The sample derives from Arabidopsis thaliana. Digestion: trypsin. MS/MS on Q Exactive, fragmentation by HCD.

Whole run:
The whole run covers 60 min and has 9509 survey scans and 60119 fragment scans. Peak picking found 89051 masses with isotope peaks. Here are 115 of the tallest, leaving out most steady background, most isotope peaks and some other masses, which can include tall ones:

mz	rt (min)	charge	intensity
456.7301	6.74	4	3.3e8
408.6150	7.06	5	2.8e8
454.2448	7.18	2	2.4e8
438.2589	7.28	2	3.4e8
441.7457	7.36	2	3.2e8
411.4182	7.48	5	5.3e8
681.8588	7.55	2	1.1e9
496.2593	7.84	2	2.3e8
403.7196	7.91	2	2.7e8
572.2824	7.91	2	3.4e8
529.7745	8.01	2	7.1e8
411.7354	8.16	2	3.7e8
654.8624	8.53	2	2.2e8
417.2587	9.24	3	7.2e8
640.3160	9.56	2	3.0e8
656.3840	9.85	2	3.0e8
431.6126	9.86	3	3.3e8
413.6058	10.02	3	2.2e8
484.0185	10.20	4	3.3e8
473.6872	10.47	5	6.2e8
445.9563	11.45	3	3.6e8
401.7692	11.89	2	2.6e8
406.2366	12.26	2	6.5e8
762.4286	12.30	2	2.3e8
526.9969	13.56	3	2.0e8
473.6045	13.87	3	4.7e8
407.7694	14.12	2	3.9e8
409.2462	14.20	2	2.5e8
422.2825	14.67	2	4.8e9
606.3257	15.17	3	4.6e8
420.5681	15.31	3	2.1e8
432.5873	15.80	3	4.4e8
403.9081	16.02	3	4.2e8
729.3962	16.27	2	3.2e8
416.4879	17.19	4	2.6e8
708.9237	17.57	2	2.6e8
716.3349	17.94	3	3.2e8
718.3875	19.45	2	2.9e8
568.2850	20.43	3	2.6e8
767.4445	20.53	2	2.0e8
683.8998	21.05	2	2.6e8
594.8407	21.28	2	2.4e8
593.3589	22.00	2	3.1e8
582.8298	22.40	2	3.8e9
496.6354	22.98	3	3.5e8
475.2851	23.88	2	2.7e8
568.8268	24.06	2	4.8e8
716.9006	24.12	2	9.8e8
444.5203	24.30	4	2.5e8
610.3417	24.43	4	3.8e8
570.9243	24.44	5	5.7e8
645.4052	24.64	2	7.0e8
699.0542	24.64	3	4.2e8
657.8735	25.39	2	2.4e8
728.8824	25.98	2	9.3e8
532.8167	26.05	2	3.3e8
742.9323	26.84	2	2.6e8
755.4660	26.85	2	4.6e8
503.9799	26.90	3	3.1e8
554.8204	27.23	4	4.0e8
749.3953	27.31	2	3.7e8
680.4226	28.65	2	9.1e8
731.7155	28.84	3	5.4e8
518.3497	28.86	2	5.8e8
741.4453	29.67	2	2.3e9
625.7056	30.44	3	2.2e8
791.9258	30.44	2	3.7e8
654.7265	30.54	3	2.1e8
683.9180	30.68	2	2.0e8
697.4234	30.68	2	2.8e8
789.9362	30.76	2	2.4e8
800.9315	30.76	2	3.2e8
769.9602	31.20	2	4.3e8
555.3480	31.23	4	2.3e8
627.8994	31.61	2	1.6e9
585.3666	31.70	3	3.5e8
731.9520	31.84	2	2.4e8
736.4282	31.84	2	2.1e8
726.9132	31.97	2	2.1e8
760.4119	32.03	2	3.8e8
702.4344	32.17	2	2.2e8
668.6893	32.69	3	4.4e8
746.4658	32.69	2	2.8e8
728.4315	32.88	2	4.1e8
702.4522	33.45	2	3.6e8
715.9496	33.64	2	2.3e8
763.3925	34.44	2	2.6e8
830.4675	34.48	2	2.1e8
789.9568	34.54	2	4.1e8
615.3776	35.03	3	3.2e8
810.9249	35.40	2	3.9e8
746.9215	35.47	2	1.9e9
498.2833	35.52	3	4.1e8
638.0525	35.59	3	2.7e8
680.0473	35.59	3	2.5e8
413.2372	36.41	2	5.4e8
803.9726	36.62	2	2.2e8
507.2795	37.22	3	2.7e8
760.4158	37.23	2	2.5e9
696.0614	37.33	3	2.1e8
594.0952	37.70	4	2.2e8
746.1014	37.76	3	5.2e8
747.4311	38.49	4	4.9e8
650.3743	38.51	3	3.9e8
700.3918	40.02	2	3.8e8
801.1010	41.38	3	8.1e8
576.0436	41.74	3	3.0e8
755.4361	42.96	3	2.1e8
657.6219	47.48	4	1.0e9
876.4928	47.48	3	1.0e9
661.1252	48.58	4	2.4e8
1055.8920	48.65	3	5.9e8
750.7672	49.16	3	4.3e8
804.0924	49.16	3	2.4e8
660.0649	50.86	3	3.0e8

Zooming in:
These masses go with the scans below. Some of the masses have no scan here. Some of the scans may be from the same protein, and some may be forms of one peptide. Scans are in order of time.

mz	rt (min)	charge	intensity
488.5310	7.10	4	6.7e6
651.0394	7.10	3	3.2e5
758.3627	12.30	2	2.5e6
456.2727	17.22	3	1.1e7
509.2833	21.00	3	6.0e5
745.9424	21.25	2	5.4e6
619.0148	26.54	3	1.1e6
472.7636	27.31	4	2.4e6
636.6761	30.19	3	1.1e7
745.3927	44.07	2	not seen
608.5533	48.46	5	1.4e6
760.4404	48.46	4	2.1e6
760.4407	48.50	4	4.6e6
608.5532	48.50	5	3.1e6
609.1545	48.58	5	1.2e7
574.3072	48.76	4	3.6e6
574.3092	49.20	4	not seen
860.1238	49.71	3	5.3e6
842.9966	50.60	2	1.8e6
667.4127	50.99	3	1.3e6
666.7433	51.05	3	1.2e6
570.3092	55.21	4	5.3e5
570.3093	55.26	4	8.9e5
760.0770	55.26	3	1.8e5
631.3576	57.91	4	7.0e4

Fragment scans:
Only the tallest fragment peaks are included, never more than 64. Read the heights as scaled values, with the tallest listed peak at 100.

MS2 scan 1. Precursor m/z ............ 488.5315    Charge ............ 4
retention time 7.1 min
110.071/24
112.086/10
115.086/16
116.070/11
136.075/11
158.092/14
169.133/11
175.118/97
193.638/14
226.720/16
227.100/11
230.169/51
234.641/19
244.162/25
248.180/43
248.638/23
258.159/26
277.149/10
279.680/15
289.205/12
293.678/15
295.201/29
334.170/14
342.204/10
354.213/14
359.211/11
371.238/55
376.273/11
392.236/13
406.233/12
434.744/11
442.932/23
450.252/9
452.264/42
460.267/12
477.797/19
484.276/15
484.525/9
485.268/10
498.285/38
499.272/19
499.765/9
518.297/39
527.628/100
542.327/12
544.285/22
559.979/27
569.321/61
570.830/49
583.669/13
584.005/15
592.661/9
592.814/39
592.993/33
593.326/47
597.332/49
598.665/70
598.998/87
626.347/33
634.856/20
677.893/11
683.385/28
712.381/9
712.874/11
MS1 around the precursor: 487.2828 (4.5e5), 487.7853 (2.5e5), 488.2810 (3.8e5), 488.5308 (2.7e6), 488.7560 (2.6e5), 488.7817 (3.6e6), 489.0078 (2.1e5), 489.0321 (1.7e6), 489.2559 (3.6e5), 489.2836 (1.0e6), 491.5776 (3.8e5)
Top candidate: (+229.16)-REAPQGEK(+229.16)PEPVR
Confidence in the match: very high, 99%
Fragment matches:
- immonium R-NH3, 112.09
- y(1)-NH3, 158.09
- y(1), 175.12
- b(1)^2, 193.64
- int(PE), 227.10
- intact tag, 230.17
- b(2)^2, 258.16
- b(3)^2, 293.68
- b(4)^2, 342.20
- y(3)-NH3, 354.21
- y(3), 371.24
- b(5)^2, 406.23
- b(6)^2, 434.74
- b(8)^3, 452.26
- y(6)^2, 477.80
- precursor-NH3^4, 484.28
- precursor-NH3^4 13C, 484.53
- b(2)-NH3, 498.29
- b(10)^3, 527.63
- b(11)^3, 559.98
- b(3)-NH3, 569.32
- y(8)^2, 570.83
- y(5), 597.33
- y(9)-NH3^2, 626.35
- y(9)^2, 634.86
- b(8)^2, 677.89

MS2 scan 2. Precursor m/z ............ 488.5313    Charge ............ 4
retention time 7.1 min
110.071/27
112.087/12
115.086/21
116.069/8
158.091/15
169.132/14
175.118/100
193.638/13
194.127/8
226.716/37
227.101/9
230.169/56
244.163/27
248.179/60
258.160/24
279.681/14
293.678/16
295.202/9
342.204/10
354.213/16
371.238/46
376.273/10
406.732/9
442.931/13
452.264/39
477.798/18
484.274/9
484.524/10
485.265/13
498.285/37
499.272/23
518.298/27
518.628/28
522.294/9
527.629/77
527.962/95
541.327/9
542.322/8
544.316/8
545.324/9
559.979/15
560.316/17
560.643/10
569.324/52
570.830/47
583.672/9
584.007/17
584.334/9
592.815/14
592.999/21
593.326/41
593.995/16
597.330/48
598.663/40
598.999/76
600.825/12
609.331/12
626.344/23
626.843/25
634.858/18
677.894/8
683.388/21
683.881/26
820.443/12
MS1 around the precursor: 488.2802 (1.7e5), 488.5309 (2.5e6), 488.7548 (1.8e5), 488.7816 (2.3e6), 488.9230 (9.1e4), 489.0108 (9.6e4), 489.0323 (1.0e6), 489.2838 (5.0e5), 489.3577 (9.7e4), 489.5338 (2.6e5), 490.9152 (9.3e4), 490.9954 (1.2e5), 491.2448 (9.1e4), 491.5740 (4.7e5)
The same precursor as scan 1 and at about the same time. The peaks in common include that scan's b(10)^3, b(11)^3, y(1), y(3), y(5), y(6)^2, y(8)^2 and y(9)^2.
Top candidate: (+229.16)-REAPQGEK(+229.16)PEPVR
Confidence in the match: very high, 99%
Fragment matches:
- immonium R-NH3, 112.09
- y(1)-NH3, 158.09
- y(1), 175.12
- b(1)^2, 193.64
- int(PE), 227.10
- intact tag, 230.17
- b(2)^2, 258.16
- b(3)^2, 293.68
- b(4)^2, 342.20
- y(3)-NH3, 354.21
- y(3), 371.24
- b(8)^3, 452.26
- y(6)^2, 477.80
- precursor-NH3^4, 484.27
- precursor-NH3^4 13C, 484.52
- b(2)-NH3, 498.29
- b(10)^3, 527.63
- b(10)^3 13C, 527.96
- y(7)^2, 542.32
- b(11)^3, 559.98
- b(11)^3 13C, 560.32
- b(11)^3 13C2, 560.64
- b(3)-NH3, 569.32
- y(8)^2, 570.83
- b(12)^3, 593.00
- b(12)^3 13C, 593.33
- y(5), 597.33
- y(9)-NH3^2, 626.34
- y(9)-NH3^2 13C, 626.84
- y(9)^2, 634.86
- b(8)^2, 677.89

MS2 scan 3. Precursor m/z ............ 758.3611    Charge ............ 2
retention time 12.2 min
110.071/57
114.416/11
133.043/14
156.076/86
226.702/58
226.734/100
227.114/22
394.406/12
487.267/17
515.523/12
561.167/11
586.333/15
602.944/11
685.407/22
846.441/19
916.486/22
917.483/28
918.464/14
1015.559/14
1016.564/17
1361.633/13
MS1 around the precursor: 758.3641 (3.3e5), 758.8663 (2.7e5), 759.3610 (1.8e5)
Top candidate: (+229.16)-QEVVC(+57.02)AVC(+57.02)NAH
Confidence in the match: very high, 99%
Fragment matches:
- immonium H, 110.07
- immonium C(cam), 133.04
- y(1), 156.08
- y(2), 227.11
- b(2), 487.27
- b(3), 586.33
- b(4), 685.41
- b(6), 916.49
- b(7), 1015.56
- b(7) 13C, 1016.56

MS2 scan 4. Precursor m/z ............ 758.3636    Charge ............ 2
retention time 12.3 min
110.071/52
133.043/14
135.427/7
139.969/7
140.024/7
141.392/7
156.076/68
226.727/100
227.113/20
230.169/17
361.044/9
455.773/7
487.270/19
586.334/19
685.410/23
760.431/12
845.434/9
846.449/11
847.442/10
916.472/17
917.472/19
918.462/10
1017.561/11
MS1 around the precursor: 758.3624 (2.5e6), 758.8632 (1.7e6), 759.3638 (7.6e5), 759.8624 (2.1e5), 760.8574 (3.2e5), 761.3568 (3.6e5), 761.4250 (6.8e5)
Same precursor as scan 3 and at about the same time. Shared peaks include that scan's b(2), b(3), b(4), b(6), y(1) and y(2).
Top candidate: (+229.16)-QEVVC(+57.02)AVC(+57.02)NAH
Confidence in the match: very high, 99%
Fragment matches:
- immonium H, 110.07
- immonium C(cam), 133.04
- y(1), 156.08
- y(2), 227.11
- intact tag, 230.17
- b(2), 487.27
- b(3), 586.33
- b(4), 685.41
- b(5), 845.43
- b(6), 916.47
- b(6) 13C, 917.47
- b(6) 13C2, 918.46

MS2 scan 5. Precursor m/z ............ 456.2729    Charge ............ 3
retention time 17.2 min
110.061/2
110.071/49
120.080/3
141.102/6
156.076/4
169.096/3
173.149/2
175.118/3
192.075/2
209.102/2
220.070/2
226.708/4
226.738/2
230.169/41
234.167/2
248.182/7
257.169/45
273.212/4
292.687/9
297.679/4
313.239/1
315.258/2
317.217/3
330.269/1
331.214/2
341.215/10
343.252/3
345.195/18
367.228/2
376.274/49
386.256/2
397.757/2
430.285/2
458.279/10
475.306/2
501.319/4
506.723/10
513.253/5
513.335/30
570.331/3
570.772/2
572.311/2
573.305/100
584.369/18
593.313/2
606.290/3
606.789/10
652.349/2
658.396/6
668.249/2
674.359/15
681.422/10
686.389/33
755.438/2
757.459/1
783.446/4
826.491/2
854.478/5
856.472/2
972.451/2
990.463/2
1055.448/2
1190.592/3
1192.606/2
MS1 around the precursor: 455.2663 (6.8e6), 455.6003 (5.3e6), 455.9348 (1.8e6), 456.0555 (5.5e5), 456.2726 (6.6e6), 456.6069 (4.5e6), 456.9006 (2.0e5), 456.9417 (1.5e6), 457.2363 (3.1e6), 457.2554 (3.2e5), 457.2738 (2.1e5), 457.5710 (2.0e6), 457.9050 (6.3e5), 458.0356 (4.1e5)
Top candidate: (+229.16)-DLDLPAHK(+229.16)
Confidence in the match: very high, 99%
Fragment matches:
- immonium H, 110.07
- int(PA-CO), 141.10
- int(PA), 169.10
- int(AH), 209.10
- intact tag, 230.17
- y(2)^2, 257.17
- y(3)^2, 292.69
- y(4)^2, 341.22
- b(1), 345.20
- y(1), 376.27
- y(5)^2, 397.76
- a(2), 430.29
- b(2), 458.28
- y(2), 513.34
- b(3), 573.31
- y(3), 584.37
- a(4), 658.40
- y(4), 681.42
- b(4), 686.39
- a(5), 755.44
- b(5), 783.45
- a(6), 826.49
- b(6), 854.48

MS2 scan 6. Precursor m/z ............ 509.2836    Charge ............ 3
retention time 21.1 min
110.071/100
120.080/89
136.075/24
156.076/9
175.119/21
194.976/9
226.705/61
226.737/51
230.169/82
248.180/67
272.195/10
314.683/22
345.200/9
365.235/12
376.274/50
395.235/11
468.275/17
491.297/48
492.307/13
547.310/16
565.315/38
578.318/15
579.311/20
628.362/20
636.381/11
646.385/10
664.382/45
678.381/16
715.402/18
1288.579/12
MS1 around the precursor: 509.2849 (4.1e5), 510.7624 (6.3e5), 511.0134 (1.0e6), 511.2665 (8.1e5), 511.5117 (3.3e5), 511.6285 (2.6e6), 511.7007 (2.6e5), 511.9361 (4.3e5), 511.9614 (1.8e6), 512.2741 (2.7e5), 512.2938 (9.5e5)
Top candidate: (+229.16)-FSTVFSHDK(+229.16)
Confidence in the match: very high, 98%
Fragment matches:
- immonium H, 110.07
- immonium F, 120.08
- intact tag, 230.17
- y(3)^2, 314.68
- y(1), 376.27
- y(2), 491.30
- y(2) 13C, 492.31
- b(3)-H2O, 547.31
- b(3), 565.32
- y(3), 628.36
- a(4), 636.38
- b(4), 664.38

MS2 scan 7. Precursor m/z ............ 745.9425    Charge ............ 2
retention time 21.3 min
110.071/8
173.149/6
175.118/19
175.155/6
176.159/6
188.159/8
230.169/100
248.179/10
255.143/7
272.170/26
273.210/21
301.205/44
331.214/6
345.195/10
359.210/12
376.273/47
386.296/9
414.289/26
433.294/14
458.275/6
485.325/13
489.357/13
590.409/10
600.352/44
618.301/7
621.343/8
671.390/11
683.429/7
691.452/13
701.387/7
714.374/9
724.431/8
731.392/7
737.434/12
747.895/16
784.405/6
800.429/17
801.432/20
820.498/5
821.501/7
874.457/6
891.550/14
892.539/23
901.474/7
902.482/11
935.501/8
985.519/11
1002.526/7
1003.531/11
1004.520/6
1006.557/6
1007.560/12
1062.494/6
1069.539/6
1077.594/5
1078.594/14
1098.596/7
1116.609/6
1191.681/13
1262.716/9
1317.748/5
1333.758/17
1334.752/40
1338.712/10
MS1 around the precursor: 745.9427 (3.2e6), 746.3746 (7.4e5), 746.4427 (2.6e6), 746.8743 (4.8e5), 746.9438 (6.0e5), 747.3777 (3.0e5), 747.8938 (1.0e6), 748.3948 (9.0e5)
Top candidate: (+229.16)-ALADAETTIK(+229.16)
Confidence in the match: very high, 99%
Fragment matches:
- intact tag, 230.17
- a(1), 273.21
- b(1), 301.21
- y(1), 376.27
- a(2), 386.30
- b(2), 414.29
- b(3), 485.33
- y(2), 489.36
- y(3), 590.41
- b(4), 600.35
- b(5), 671.39
- y(4), 691.45
- precursor-NH3^2, 737.43
- b(6), 800.43
- y(5), 820.50
- b(7), 901.47
- b(8), 1002.53
- y(7), 1006.56
- y(8), 1077.59

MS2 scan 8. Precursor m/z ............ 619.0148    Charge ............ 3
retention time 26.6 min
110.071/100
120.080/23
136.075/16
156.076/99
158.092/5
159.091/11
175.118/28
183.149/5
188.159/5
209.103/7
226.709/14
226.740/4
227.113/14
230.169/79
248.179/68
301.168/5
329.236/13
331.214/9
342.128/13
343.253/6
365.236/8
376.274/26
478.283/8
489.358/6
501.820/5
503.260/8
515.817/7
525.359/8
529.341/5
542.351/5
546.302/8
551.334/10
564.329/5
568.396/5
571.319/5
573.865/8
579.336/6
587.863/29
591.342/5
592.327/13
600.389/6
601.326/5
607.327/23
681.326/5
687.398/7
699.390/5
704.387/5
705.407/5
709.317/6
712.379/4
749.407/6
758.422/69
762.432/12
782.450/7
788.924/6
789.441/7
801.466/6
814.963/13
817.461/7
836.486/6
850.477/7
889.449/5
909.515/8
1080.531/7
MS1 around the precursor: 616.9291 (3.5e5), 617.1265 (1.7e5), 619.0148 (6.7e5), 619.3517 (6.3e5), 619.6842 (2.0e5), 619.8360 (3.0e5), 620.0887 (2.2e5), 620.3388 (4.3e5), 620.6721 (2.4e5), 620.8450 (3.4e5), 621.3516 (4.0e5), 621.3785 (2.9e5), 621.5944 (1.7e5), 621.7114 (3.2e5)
Top candidate: (+229.16)-TFEPIK(+229.16)PEDLAH
Confidence in the match: very high, 99%
Fragment matches:
- immonium H, 110.07
- immonium F, 120.08
- y(1), 156.08
- y(2)-H2O, 209.10
- y(2), 227.11
- intact tag, 230.17
- b(1), 331.21
- int(PED), 342.13
- b(2), 478.28
- int(PIK(+229.16)), 568.40
- a(3), 579.34
- b(6)^2, 587.86
- b(3), 607.33
- int(K(+229.16)PED), 699.39
- b(9)^2, 758.42
- b(10)^2, 814.96
- b(5), 817.46
- b(11)^2, 850.48
- int(PIK(+229.16)PED), 909.52

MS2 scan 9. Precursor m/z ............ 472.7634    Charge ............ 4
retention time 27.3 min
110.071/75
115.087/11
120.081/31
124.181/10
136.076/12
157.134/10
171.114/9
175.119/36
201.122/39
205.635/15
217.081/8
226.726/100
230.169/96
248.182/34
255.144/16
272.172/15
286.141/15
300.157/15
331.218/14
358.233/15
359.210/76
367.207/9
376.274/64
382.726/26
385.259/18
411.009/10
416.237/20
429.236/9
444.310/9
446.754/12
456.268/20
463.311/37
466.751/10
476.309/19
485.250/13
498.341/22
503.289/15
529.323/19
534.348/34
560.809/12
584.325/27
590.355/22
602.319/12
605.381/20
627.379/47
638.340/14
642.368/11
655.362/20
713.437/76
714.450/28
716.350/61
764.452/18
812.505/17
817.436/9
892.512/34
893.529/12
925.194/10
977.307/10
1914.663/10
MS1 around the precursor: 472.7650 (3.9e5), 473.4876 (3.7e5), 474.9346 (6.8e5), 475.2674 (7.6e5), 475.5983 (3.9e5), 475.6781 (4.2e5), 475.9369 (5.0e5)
Top candidate: (+229.16)-EPQALDIGAHEILPR
Confidence in the match: very high, 99%
Fragment matches:
- immonium H, 110.07
- y(1), 175.12
- intact tag, 230.17
- y(2)-NH3, 255.14
- y(2), 272.17
- int(DIG), 286.14
- int(ALD), 300.16
- a(1), 331.22
- b(1), 359.21
- y(6)^2, 382.73
- y(3), 385.26
- y(8)^2, 446.75
- b(2), 456.27
- y(4), 498.34
- y(9)^2, 503.29
- y(10)^2, 560.81
- b(3), 584.33
- y(5), 627.38
- b(4)-NH3, 638.34
- b(4), 655.36
- y(6), 764.45
- y(8), 892.51
- y(8) 13C, 893.53

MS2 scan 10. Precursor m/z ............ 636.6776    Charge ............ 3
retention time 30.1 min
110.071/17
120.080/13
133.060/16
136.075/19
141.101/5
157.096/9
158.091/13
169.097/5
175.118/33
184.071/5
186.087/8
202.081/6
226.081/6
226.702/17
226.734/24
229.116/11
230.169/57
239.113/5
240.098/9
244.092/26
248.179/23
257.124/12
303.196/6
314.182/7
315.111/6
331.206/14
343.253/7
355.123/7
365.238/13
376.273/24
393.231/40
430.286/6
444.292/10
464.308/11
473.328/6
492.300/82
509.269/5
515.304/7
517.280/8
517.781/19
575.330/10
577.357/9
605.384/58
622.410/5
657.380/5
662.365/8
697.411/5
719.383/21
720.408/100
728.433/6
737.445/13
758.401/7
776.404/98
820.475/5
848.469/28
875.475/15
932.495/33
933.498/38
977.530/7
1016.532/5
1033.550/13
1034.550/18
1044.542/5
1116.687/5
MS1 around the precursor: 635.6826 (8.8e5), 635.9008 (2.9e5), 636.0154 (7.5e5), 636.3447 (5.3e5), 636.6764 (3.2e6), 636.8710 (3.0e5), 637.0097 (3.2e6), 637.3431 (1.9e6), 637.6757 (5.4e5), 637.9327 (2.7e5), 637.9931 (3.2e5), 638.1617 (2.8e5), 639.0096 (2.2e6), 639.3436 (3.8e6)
Top candidate: (+229.16)-YVLDQQGVGGSMIGVR
Confidence in the match: very high, 99%
Fragment matches:
- immonium Y, 136.08
- int(GV), 157.10
- y(1)-NH3, 158.09
- y(1), 175.12
- int(GGS-H2O), 184.07
- int(QG), 186.09
- int(GGS), 202.08
- int(LD), 229.12
- intact tag, 230.17
- int(DQ), 244.09
- int(QQ), 257.12
- y(3)-NH3, 314.18
- y(3), 331.21
- a(1), 365.24
- b(1), 393.23
- y(4), 444.29
- a(2), 464.31
- b(2), 492.30
- y(5), 575.33
- b(3), 605.38
- y(6), 662.37
- y(7), 719.38
- b(4), 720.41
- y(15)^2, 758.40
- y(8), 776.40
- a(5), 820.48
- b(5), 848.47
- y(9), 875.48
- y(10), 932.50
- y(10) 13C, 933.50
- b(7)-NH3, 1016.53
- b(7), 1033.55

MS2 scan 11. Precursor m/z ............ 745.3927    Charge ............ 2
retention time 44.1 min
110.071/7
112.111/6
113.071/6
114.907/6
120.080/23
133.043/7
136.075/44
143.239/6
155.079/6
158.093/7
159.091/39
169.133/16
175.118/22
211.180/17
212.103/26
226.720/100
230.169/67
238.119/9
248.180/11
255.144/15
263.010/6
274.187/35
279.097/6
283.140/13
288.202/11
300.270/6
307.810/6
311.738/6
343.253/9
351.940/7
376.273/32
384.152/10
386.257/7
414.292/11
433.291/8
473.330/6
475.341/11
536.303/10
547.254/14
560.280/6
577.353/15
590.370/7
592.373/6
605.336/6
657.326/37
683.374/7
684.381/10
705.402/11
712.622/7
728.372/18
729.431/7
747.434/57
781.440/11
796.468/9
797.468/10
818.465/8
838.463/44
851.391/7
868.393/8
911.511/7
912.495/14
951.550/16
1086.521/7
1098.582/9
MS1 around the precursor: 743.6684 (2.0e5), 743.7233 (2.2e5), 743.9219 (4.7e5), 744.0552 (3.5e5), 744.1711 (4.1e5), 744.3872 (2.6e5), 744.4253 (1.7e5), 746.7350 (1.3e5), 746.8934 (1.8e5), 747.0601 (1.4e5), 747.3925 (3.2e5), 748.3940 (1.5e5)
Top candidate: no reliable match

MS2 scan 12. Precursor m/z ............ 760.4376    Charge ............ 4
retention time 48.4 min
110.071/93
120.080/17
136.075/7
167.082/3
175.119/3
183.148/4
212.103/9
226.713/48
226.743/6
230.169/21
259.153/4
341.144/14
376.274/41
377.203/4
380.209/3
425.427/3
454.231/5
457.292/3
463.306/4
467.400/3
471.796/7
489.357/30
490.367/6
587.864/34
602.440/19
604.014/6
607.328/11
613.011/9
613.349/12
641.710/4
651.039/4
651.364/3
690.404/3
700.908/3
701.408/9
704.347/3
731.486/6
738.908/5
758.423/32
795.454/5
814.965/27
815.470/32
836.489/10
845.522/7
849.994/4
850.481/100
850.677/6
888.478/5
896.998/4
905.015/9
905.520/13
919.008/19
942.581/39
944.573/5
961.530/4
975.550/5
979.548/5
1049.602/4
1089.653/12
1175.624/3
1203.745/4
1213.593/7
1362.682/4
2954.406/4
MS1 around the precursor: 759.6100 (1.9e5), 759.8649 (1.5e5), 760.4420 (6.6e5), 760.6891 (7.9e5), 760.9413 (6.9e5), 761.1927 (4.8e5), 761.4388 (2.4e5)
Against scan 8, this peptide measures about 1183.70 Da heavier. Shared peaks include that scan's b(3), b(6)^2, b(9)^2, b(10)^2 and b(11)^2.
Top candidate: (+229.16)-TFEPIK(+229.16)PEDLAHLFPNELIK(+229.16)
Confidence in the match: very high, 99%
Fragment matches:
- immonium H, 110.07
- immonium F, 120.08
- int(PN), 212.10
- intact tag, 230.17
- int(PNE), 341.14
- y(1), 376.27
- int(PNEL), 454.23
- y(6)^2, 471.80
- y(2), 489.36
- y(2) 13C, 490.37
- b(6)^2, 587.86
- y(3), 602.44
- b(3), 607.33
- b(12)^3, 613.01
- b(12)^3 13C, 613.35
- b(8)^2, 700.91
- y(4), 731.49
- b(9)^2, 758.42
- b(10)^2, 814.97
- b(10)^2 13C, 815.47
- y(5), 845.52
- b(11)^2, 850.48
- b(12)^2, 919.01
- y(6), 942.58
- b(13)^2, 975.55
- y(7), 1089.65

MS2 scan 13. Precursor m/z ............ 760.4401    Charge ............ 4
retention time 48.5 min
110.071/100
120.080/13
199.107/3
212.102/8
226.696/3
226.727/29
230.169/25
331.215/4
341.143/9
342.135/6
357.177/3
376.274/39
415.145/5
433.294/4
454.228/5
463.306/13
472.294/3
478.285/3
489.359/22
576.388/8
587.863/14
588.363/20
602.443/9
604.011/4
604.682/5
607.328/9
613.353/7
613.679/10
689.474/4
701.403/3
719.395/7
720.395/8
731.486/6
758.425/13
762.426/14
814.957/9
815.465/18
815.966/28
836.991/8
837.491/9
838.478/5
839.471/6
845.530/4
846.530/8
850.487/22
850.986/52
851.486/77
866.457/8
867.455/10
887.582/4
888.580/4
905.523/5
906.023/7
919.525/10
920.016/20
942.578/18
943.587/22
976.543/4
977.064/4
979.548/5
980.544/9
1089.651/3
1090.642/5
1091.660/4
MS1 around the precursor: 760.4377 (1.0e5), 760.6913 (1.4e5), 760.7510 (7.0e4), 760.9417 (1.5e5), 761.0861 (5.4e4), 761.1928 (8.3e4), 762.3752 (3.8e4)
The same precursor as scan 12 and at about the same time. Shared peaks include that scan's b(11)^2, y(1), y(2), y(3), y(4), y(5), y(6) and y(7).
Top candidate: (+229.16)-TFEPIK(+229.16)PEDLAHLFPNELIK(+229.16)
Confidence in the match: very high, 99%
Fragment matches:
- immonium H, 110.07
- immonium F, 120.08
- intact tag, 230.17
- b(1), 331.22
- int(PNE), 341.14
- int(PED), 342.14
- int(NEL), 357.18
- y(1), 376.27
- int(PNEL), 454.23
- b(2), 478.29
- y(2), 489.36
- b(6)^2, 587.86
- b(6)^2 13C, 588.36
- y(3), 602.44
- b(3), 607.33
- y(4), 731.49
- b(9)^2, 758.43
- b(10)^2, 814.96
- y(5), 845.53
- b(11)^2, 850.49
- y(6), 942.58
- y(7), 1089.65

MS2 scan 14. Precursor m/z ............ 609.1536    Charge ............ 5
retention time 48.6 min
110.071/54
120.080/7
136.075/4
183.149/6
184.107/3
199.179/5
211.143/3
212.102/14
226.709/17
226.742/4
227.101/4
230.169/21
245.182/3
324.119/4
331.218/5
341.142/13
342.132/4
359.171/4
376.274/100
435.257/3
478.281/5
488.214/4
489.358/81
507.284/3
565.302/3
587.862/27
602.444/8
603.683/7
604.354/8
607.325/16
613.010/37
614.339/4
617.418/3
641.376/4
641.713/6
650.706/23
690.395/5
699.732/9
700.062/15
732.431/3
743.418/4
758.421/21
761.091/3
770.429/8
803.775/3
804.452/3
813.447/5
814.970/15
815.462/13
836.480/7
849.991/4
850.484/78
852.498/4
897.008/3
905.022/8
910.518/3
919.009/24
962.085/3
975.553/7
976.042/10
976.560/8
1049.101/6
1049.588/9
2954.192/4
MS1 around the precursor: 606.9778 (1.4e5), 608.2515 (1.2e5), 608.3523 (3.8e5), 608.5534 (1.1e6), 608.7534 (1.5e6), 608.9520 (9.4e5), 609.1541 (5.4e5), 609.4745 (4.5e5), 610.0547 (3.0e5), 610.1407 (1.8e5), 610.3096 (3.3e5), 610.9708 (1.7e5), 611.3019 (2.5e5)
Top candidate: (+229.16)-TFEPIK(+229.16)PEDLAHLFPNELIK(+229.16) via the M+3 peak
Confidence in the match: moderate, 70%
Other possibilities: (+229.16)-TFEPIK(+229.16)PEDLAHLFPN(+0.98)ELIK(+229.16) via the M+2 peak - very low, 30%
Fragment matches (top candidate):
- immonium H, 110.07
- immonium F, 120.08
- int(PI-CO), 183.15
- int(PN-CO), 184.11
- int(PI), 211.14
- int(PN), 212.10
- int(EP), 227.10
- intact tag, 230.17
- y(2)^2, 245.18
- int(PED-H2O), 324.12
- b(1), 331.22
- int(PNE), 341.14
- int(PED), 342.13
- int(FPN), 359.17
- y(1), 376.27
- b(2), 478.28
- int(FPNE), 488.21
- y(2), 489.36
- b(6)^2, 587.86
- y(3), 602.44
- b(3), 607.33
- b(12)^3, 613.01
- b(13)^3, 650.71
- b(14)^3, 699.73
- b(14)^3 13C, 700.06
- b(9)^2, 758.42
- b(10)^2, 814.97
- b(10)^2 13C, 815.46
- b(11)^2, 850.48
- b(12)^2, 919.01
- b(13)^2, 975.55
- b(13)^2 13C, 976.04
- b(13)^2 13C2, 976.56
- b(14)^2, 1049.10
- b(14)^2 13C, 1049.59

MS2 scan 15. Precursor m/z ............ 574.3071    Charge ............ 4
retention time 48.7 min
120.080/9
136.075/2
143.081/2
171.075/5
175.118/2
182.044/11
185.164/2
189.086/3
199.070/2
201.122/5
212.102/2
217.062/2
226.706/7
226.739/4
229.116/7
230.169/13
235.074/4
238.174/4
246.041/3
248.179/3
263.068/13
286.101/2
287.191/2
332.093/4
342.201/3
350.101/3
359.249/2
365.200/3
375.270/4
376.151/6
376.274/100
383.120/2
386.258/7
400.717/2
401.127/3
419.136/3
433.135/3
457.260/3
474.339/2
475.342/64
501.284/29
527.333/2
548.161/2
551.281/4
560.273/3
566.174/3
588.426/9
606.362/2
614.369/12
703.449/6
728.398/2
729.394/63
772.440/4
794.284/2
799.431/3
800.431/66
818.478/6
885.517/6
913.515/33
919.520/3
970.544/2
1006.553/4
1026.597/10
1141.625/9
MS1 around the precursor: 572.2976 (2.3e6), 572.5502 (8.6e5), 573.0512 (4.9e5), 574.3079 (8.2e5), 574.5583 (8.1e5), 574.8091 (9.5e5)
Top candidate: (+229.16)-GVDLDALLDM(+15.99)STDDLVK(+229.16)
Confidence in the match: very high, 99%
Fragment matches:
- int(ST-H2O), 171.08
- int(ST), 189.09
- int(DL-CO), 201.12
- int(M(+15.99)S-H2O), 217.06
- int(DL), 229.12
- intact tag, 230.17
- int(M(+15.99)S), 235.07
- y(2)^2, 238.17
- int(DM(+15.99)), 263.07
- b(1), 287.19
- int(DM(+15.99)S-H2O), 332.09
- int(LLD), 342.20
- int(DM(+15.99)S), 350.10
- y(1)-NH3, 359.25
- int(LDM(+15.99)), 376.15
- y(1), 376.27
- b(2), 386.26
- int(STDD), 419.14
- y(2), 475.34
- b(3), 501.28
- y(3), 588.43
- b(4), 614.37
- y(4), 703.45
- b(5), 729.39
- a(6), 772.44
- b(6), 800.43
- y(5), 818.48
- a(7), 885.52
- b(7), 913.52
- y(6), 919.52
- y(7), 1006.55
- b(8), 1026.60
- b(9), 1141.63

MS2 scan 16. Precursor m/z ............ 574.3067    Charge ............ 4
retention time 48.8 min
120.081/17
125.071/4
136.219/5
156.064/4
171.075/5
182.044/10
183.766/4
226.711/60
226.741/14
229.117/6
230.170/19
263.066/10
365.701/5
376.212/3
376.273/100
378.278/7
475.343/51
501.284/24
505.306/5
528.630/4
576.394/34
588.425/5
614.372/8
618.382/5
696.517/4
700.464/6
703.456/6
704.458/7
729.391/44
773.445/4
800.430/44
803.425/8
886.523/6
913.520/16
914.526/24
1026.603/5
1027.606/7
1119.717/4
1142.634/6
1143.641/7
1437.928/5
Same precursor as scan 15 and at about the same time. Shared peaks include that scan's b(5), b(6), b(7), b(8), y(1), y(2), y(3) and y(4).
Top candidate: (+229.16)-GVDLDALLDM(+15.99)STDDLVK(+229.16)
Confidence in the match: very high, 99%
Fragment matches:
- int(DL), 229.12
- intact tag, 230.17
- int(DM(+15.99)), 263.07
- y(1), 376.27
- y(2), 475.34
- b(3), 501.28
- y(3), 588.43
- b(4), 614.37
- y(4), 703.46
- b(5), 729.39
- b(6), 800.43
- b(7), 913.52
- b(8), 1026.60

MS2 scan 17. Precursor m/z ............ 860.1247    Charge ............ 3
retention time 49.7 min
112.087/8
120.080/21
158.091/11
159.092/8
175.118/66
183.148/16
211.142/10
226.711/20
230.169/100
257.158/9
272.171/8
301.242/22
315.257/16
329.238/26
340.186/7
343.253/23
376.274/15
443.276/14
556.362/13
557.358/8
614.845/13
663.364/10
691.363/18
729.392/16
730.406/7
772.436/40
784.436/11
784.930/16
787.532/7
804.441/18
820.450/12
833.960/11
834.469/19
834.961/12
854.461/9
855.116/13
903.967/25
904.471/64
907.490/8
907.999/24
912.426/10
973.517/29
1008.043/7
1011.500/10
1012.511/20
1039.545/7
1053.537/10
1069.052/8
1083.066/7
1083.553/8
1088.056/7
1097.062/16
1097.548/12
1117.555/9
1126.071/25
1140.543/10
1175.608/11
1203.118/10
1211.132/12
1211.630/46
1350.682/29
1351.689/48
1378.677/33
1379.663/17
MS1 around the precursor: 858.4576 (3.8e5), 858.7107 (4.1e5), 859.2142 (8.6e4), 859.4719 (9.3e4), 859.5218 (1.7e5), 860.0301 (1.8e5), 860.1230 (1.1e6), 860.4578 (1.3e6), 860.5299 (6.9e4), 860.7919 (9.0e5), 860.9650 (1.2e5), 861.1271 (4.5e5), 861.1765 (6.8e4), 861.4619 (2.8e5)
Top candidate: (+229.16)-VNLTDSNVRPLEVFMC(+57.02)SIVR
Confidence in the match: very high, 99%
Fragment matches:
- immonium R-NH3, 112.09
- immonium F, 120.08
- y(1)-NH3, 158.09
- y(1), 175.12
- intact tag, 230.17
- y(2)-NH3, 257.16
- a(1), 301.24
- b(1), 329.24
- int(PLE), 340.19
- b(2), 443.28
- b(3), 556.36
- b(3) 13C, 557.36
- b(9)^2, 614.85
- b(10)^2, 663.36
- b(5), 772.44
- b(12)^2, 784.44
- b(12)^2 13C, 784.93
- b(13)^2, 833.96
- b(13)^2 13C, 834.47
- b(13)^2 13C2, 834.96
- precursor-NH3^3, 854.46
- y(15)^2, 903.97
- b(14)^2, 907.49
- y(7), 912.43
- b(7), 973.52
- y(8), 1011.50
- b(17)-NH3^2, 1088.06
- y(9), 1140.54
- b(9)-NH3, 1211.63
- y(11), 1350.68

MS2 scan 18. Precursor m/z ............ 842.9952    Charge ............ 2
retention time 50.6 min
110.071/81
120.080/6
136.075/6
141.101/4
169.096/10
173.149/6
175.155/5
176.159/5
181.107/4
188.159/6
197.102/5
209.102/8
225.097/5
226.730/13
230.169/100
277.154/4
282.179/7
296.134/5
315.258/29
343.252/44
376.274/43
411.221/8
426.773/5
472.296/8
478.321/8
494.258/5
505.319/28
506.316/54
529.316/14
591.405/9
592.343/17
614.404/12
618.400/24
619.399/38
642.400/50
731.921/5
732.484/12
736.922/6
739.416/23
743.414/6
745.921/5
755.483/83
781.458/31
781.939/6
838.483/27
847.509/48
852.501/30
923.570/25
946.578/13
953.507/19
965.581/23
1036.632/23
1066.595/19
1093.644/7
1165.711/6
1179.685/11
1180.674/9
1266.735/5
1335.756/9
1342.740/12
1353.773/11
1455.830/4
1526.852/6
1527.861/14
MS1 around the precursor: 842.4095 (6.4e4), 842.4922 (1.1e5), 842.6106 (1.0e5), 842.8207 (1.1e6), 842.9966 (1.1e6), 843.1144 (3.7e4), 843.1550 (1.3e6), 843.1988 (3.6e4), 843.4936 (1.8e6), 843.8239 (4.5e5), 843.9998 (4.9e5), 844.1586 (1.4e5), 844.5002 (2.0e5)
Top candidate: (+229.16)-LYIIDVFSEK(+229.16)
Confidence in the match: very high, 99%
Fragment matches:
- immonium F, 120.08
- immonium Y, 136.08
- intact tag, 230.17
- int(YI), 277.15
- a(1), 315.26
- b(1), 343.25
- y(1), 376.27
- a(2), 478.32
- y(2), 505.32
- b(2), 506.32
- a(3), 591.41
- y(3), 592.34
- b(3), 619.40
- b(4), 732.48
- y(4), 739.42
- y(5), 838.48
- b(5), 847.51
- b(6), 946.58
- y(6), 953.51
- y(7), 1066.60
- b(7), 1093.64
- y(8), 1179.69
- b(8), 1180.67
- y(9), 1342.74
Likely co-fragmented peptide: (+229.16)-LEGIIPALETSHALAYLEK(+229.16)/3 at m/z 842.82, with b(2) 472.30, b(3) 529.32, y(3) 618.40, b(4) 642.40, b(5) 755.48, y(4) 781.46, y(5) 852.50, b(7) 923.57, y(6) 965.58, y(7) 1036.63, b(9) 1165.71, b(10) 1266.74, b(11) 1353.77

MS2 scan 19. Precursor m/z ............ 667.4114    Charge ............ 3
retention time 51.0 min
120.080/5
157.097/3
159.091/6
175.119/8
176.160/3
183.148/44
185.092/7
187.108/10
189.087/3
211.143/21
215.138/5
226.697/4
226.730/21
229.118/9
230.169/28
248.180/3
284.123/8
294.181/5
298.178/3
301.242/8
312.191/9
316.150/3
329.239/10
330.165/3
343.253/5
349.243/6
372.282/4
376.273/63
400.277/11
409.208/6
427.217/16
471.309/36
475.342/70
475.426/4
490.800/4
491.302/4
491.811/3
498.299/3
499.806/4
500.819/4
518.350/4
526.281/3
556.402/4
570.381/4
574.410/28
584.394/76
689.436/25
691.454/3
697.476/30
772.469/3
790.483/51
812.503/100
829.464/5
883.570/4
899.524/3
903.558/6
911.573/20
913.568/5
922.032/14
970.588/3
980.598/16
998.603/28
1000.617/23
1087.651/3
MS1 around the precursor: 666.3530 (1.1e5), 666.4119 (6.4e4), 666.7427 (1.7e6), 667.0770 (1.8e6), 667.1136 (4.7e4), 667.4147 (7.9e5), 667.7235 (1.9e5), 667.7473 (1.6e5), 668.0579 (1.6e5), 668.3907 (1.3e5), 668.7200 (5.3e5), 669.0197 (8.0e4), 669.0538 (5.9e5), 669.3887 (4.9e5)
Top candidate: (+229.16)-VAALLDVSPITDVVK(+229.16) via the M+2 peak
Confidence in the match: very high, 99%
Fragment matches:
- int(SP-CO), 157.10
- int(PI-CO), 183.15
- int(SP), 185.09
- int(VS), 187.11
- int(PI), 211.14
- int(IT), 215.14
- int(LD), 229.12
- intact tag, 230.17
- int(PIT-H2O), 294.18
- int(SPI), 298.18
- a(1), 301.24
- int(PIT), 312.19
- int(TDV), 316.15
- b(1), 329.24
- int(ITD), 330.17
- a(2), 372.28
- y(1), 376.27
- b(2), 400.28
- int(PITD), 427.22
- b(3), 471.31
- y(2), 475.34
- y(7)-H2O^2, 491.81
- int(PITDV), 526.28
- y(3)-H2O, 556.40
- y(3), 574.41
- b(4), 584.39
- y(4), 689.44
- b(5), 697.48
- y(5)-H2O, 772.47
- y(5), 790.48
- b(6), 812.50
- a(7), 883.57
- y(6), 903.56
- b(7), 911.57
- b(8)-H2O, 980.60
- b(8), 998.60
- y(7), 1000.62
- y(8), 1087.65

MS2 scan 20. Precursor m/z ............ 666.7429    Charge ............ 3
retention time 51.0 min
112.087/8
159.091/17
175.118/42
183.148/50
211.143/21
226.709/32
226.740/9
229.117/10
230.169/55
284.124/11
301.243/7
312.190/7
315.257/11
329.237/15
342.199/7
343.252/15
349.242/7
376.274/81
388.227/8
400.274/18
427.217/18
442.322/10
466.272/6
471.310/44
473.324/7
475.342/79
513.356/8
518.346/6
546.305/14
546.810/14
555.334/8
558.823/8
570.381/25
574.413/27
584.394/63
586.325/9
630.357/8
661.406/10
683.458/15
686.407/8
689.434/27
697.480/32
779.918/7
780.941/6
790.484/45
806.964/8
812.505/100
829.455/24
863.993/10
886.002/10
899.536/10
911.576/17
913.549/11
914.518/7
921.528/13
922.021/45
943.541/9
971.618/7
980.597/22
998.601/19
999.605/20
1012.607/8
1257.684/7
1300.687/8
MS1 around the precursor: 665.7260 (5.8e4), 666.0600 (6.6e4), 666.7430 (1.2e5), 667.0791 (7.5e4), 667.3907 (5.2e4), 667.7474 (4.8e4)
Top candidate: (+229.16)-VAALLDVSPITDVVK(+229.16)
Confidence in the match: very high, 99%
Fragment matches:
- int(PI-CO), 183.15
- int(PI), 211.14
- int(LD), 229.12
- intact tag, 230.17
- a(1), 301.24
- int(PIT), 312.19
- b(1), 329.24
- int(LLD), 342.20
- y(1), 376.27
- b(2), 400.27
- int(PITD), 427.22
- b(3), 471.31
- y(2), 475.34
- y(3), 574.41
- b(4), 584.39
- y(4), 689.43
- b(5), 697.48
- y(5), 790.48
- b(6), 812.51
- b(7), 911.58
- b(8)-H2O, 980.60
- b(8), 998.60
- precursor^2, 999.61

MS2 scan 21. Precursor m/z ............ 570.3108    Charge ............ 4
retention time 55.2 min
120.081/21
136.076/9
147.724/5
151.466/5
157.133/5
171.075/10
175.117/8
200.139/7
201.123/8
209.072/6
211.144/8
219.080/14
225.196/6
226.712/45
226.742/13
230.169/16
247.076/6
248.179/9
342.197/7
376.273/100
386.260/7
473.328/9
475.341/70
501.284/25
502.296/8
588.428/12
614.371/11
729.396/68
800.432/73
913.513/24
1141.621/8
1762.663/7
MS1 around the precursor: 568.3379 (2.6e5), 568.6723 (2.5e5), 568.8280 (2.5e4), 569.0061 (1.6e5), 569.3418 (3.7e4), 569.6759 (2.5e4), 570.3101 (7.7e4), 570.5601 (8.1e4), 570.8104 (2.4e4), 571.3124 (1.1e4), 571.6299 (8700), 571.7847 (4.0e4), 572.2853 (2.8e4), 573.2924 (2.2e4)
Against scan 16, the neutral mass is about 15.98 Da lighter. Shared peaks include that scan's b(3), b(4), b(5), b(6), b(7), y(1), y(2) and y(3).
Top candidate: (+229.16)-GVDLDALLDMSTDDLVK(+229.16)
Confidence in the match: very high, 99%
Fragment matches:
- int(MS), 219.08
- intact tag, 230.17
- int(DM), 247.08
- int(LLD), 342.20
- y(1), 376.27
- b(2), 386.26
- y(2), 475.34
- b(3), 501.28
- b(3) 13C, 502.30
- y(3), 588.43
- b(4), 614.37
- b(5), 729.40
- b(6), 800.43
- b(7), 913.51
- b(9), 1141.62

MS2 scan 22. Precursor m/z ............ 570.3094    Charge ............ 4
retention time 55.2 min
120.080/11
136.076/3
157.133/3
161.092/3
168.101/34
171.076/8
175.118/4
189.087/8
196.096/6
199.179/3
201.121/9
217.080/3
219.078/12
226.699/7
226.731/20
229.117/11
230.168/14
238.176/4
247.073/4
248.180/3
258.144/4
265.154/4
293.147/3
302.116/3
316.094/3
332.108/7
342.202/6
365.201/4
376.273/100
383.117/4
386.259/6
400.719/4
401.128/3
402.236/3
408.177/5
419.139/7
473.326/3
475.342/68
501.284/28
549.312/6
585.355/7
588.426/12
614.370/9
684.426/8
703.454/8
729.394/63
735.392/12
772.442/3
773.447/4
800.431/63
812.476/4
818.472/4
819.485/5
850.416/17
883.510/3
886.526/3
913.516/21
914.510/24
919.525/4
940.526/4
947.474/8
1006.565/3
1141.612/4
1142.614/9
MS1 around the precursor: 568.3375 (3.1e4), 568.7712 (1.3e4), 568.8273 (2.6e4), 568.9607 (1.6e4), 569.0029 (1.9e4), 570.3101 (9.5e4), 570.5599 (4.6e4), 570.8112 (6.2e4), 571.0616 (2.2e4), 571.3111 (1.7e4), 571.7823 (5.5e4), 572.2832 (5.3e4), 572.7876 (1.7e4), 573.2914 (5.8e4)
Same precursor as scan 21 and at about the same time. Shared peaks include scan 21's b(3), b(4), b(5), b(6), b(7), y(1), y(2) and y(3).
Top candidate: (+229.16)-GVDLDALLDMSTDDLVK(+229.16)
Confidence in the match: very high, 99%
Fragment matches:
- int(ST-CO), 161.09
- int(ST-H2O), 171.08
- int(ST), 189.09
- int(DL-CO), 201.12
- int(TD), 217.08
- int(MS), 219.08
- int(DL), 229.12
- intact tag, 230.17
- y(2)^2, 238.18
- int(DM), 247.07
- int(TDD), 332.11
- int(LLD), 342.20
- y(1), 376.27
- b(2), 386.26
- int(STDD), 419.14
- y(2), 475.34
- b(3), 501.28
- y(3), 588.43
- b(4), 614.37
- y(4), 703.45
- b(5), 729.39
- a(6), 772.44
- b(6), 800.43
- y(5), 818.47
- b(7), 913.52
- b(7) 13C, 914.51
- y(6), 919.53
- y(7), 1006.57

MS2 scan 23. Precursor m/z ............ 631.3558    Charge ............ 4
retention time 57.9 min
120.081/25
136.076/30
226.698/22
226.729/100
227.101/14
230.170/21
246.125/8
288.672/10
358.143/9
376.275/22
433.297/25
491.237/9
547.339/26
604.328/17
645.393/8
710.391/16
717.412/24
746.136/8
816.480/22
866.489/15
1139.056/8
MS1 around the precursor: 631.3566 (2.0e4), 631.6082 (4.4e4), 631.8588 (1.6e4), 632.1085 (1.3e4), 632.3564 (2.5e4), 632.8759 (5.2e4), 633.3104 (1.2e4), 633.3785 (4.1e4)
Top candidate: (+229.16)-NM(+15.99)IIVPEMIGSIIGVYNGK(+229.16)
Confidence in the match: very high, 99%
Fragment matches:
- immonium Y, 136.08
- int(PE), 227.10
- intact tag, 230.17
- int(PEM), 358.14
- y(1), 376.28
- y(2), 433.30
- b(2), 491.24
- y(3), 547.34
- b(3), 604.33
- y(4), 710.39
- b(4), 717.41
- b(5), 816.48
- y(6), 866.49

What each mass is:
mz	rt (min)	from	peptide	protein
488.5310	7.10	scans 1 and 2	(+229.16)-REAPQGEK(+229.16)PEPVR	RPS15A
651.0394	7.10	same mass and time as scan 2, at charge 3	(+229.16)-REAPQGEK(+229.16)PEPVR	RPS15A
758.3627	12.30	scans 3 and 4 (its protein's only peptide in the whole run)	(+229.16)-QEVVC(+57.02)AVC(+57.02)NAH	MSRB1 (rests on one peptide)
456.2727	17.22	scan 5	(+229.16)-DLDLPAHK(+229.16)	At5g45160 (or a close relative)
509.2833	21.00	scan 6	(+229.16)-FSTVFSHDK(+229.16)	At5g45160
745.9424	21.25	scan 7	(+229.16)-ALADAETTIK(+229.16)	TPR3 (A0A178WLS7)
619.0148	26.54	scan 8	(+229.16)-TFEPIK(+229.16)PEDLAH	tryptophan synthase (A0A178UFQ0)
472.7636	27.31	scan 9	(+229.16)-EPQALDIGAHEILPR	TPR3 (A0A178WLS7)
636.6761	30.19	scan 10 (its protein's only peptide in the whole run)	(+229.16)-YVLDQQGVGGSMIGVR	hypothetical protein (A0A7G2EEC1) (rests on one peptide)
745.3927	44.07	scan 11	unassigned	-
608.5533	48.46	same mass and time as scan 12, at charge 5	(+229.16)-TFEPIK(+229.16)PEDLAHLFPNELIK(+229.16)	tryptophan synthase (A0A178UFQ0)
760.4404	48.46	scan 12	(+229.16)-TFEPIK(+229.16)PEDLAHLFPNELIK(+229.16)	tryptophan synthase (A0A178UFQ0)
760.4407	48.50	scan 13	(+229.16)-TFEPIK(+229.16)PEDLAHLFPNELIK(+229.16)	tryptophan synthase (A0A178UFQ0)
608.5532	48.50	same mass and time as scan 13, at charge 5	(+229.16)-TFEPIK(+229.16)PEDLAHLFPNELIK(+229.16)	tryptophan synthase (A0A178UFQ0)
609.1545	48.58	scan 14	(+229.16)-TFEPIK(+229.16)PEDLAHLFPNELIK(+229.16) via the M+3 peak (uncertain)	tryptophan synthase (A0A178UFQ0)
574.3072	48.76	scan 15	(+229.16)-GVDLDALLDM(+15.99)STDDLVK(+229.16)	RPS15A (or a close relative)
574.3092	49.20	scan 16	(+229.16)-GVDLDALLDM(+15.99)STDDLVK(+229.16)	RPS15A (or a close relative)
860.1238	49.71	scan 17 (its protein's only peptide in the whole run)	(+229.16)-VNLTDSNVRPLEVFMC(+57.02)SIVR	SAR1A (rests on one peptide)
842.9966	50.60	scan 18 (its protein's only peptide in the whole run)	(+229.16)-LYIIDVFSEK(+229.16)	ATFDB2 (rests on one peptide)
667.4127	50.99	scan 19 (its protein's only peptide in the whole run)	(+229.16)-VAALLDVSPITDVVK(+229.16) via the M+2 peak	ETFA (rests on one peptide)
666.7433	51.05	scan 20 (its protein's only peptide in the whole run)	(+229.16)-VAALLDVSPITDVVK(+229.16)	ETFA (rests on one peptide)
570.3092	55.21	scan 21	(+229.16)-GVDLDALLDMSTDDLVK(+229.16)	RPS15A (or a close relative)
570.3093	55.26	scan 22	(+229.16)-GVDLDALLDMSTDDLVK(+229.16)	RPS15A (or a close relative)
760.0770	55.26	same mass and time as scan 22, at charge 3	(+229.16)-GVDLDALLDMSTDDLVK(+229.16)	RPS15A (or a close relative)
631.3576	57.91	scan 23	(+229.16)-NM(+15.99)IIVPEMIGSIIGVYNGK(+229.16)	RPS15A (or a close relative)

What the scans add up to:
- Scans 1, 2, 15, 16, 21, 22 and 23: 3 peptides of Small ribosomal subunit protein uS19u (RPS15A, Q08112). These scans cover residues 26-42, 72-84 and 89-107 of its 152 residues. 2 of the peptides could also come from a close relative.
- Scans 5 and 6: 2 peptides of Protein ROOT HAIR DEFECTIVE 3 homolog 2 (At5g45160, Q9FKE9). These scans cover residues 277-284 and 550-558 of its 834 residues. 1 of the peptides could also come from a close relative.
- Scans 7 and 9: 2 peptides of TPR3 (At1g04190, A0A178WLS7). These scans cover residues 68-77 and 305-319 of its 328 residues.
- Scans 8, 12, 13 and 14: 2 peptides of tryptophan synthase (AXX17_At5g35860, A0A178UFQ0). These scans cover residues 90-109 of its 506 residues.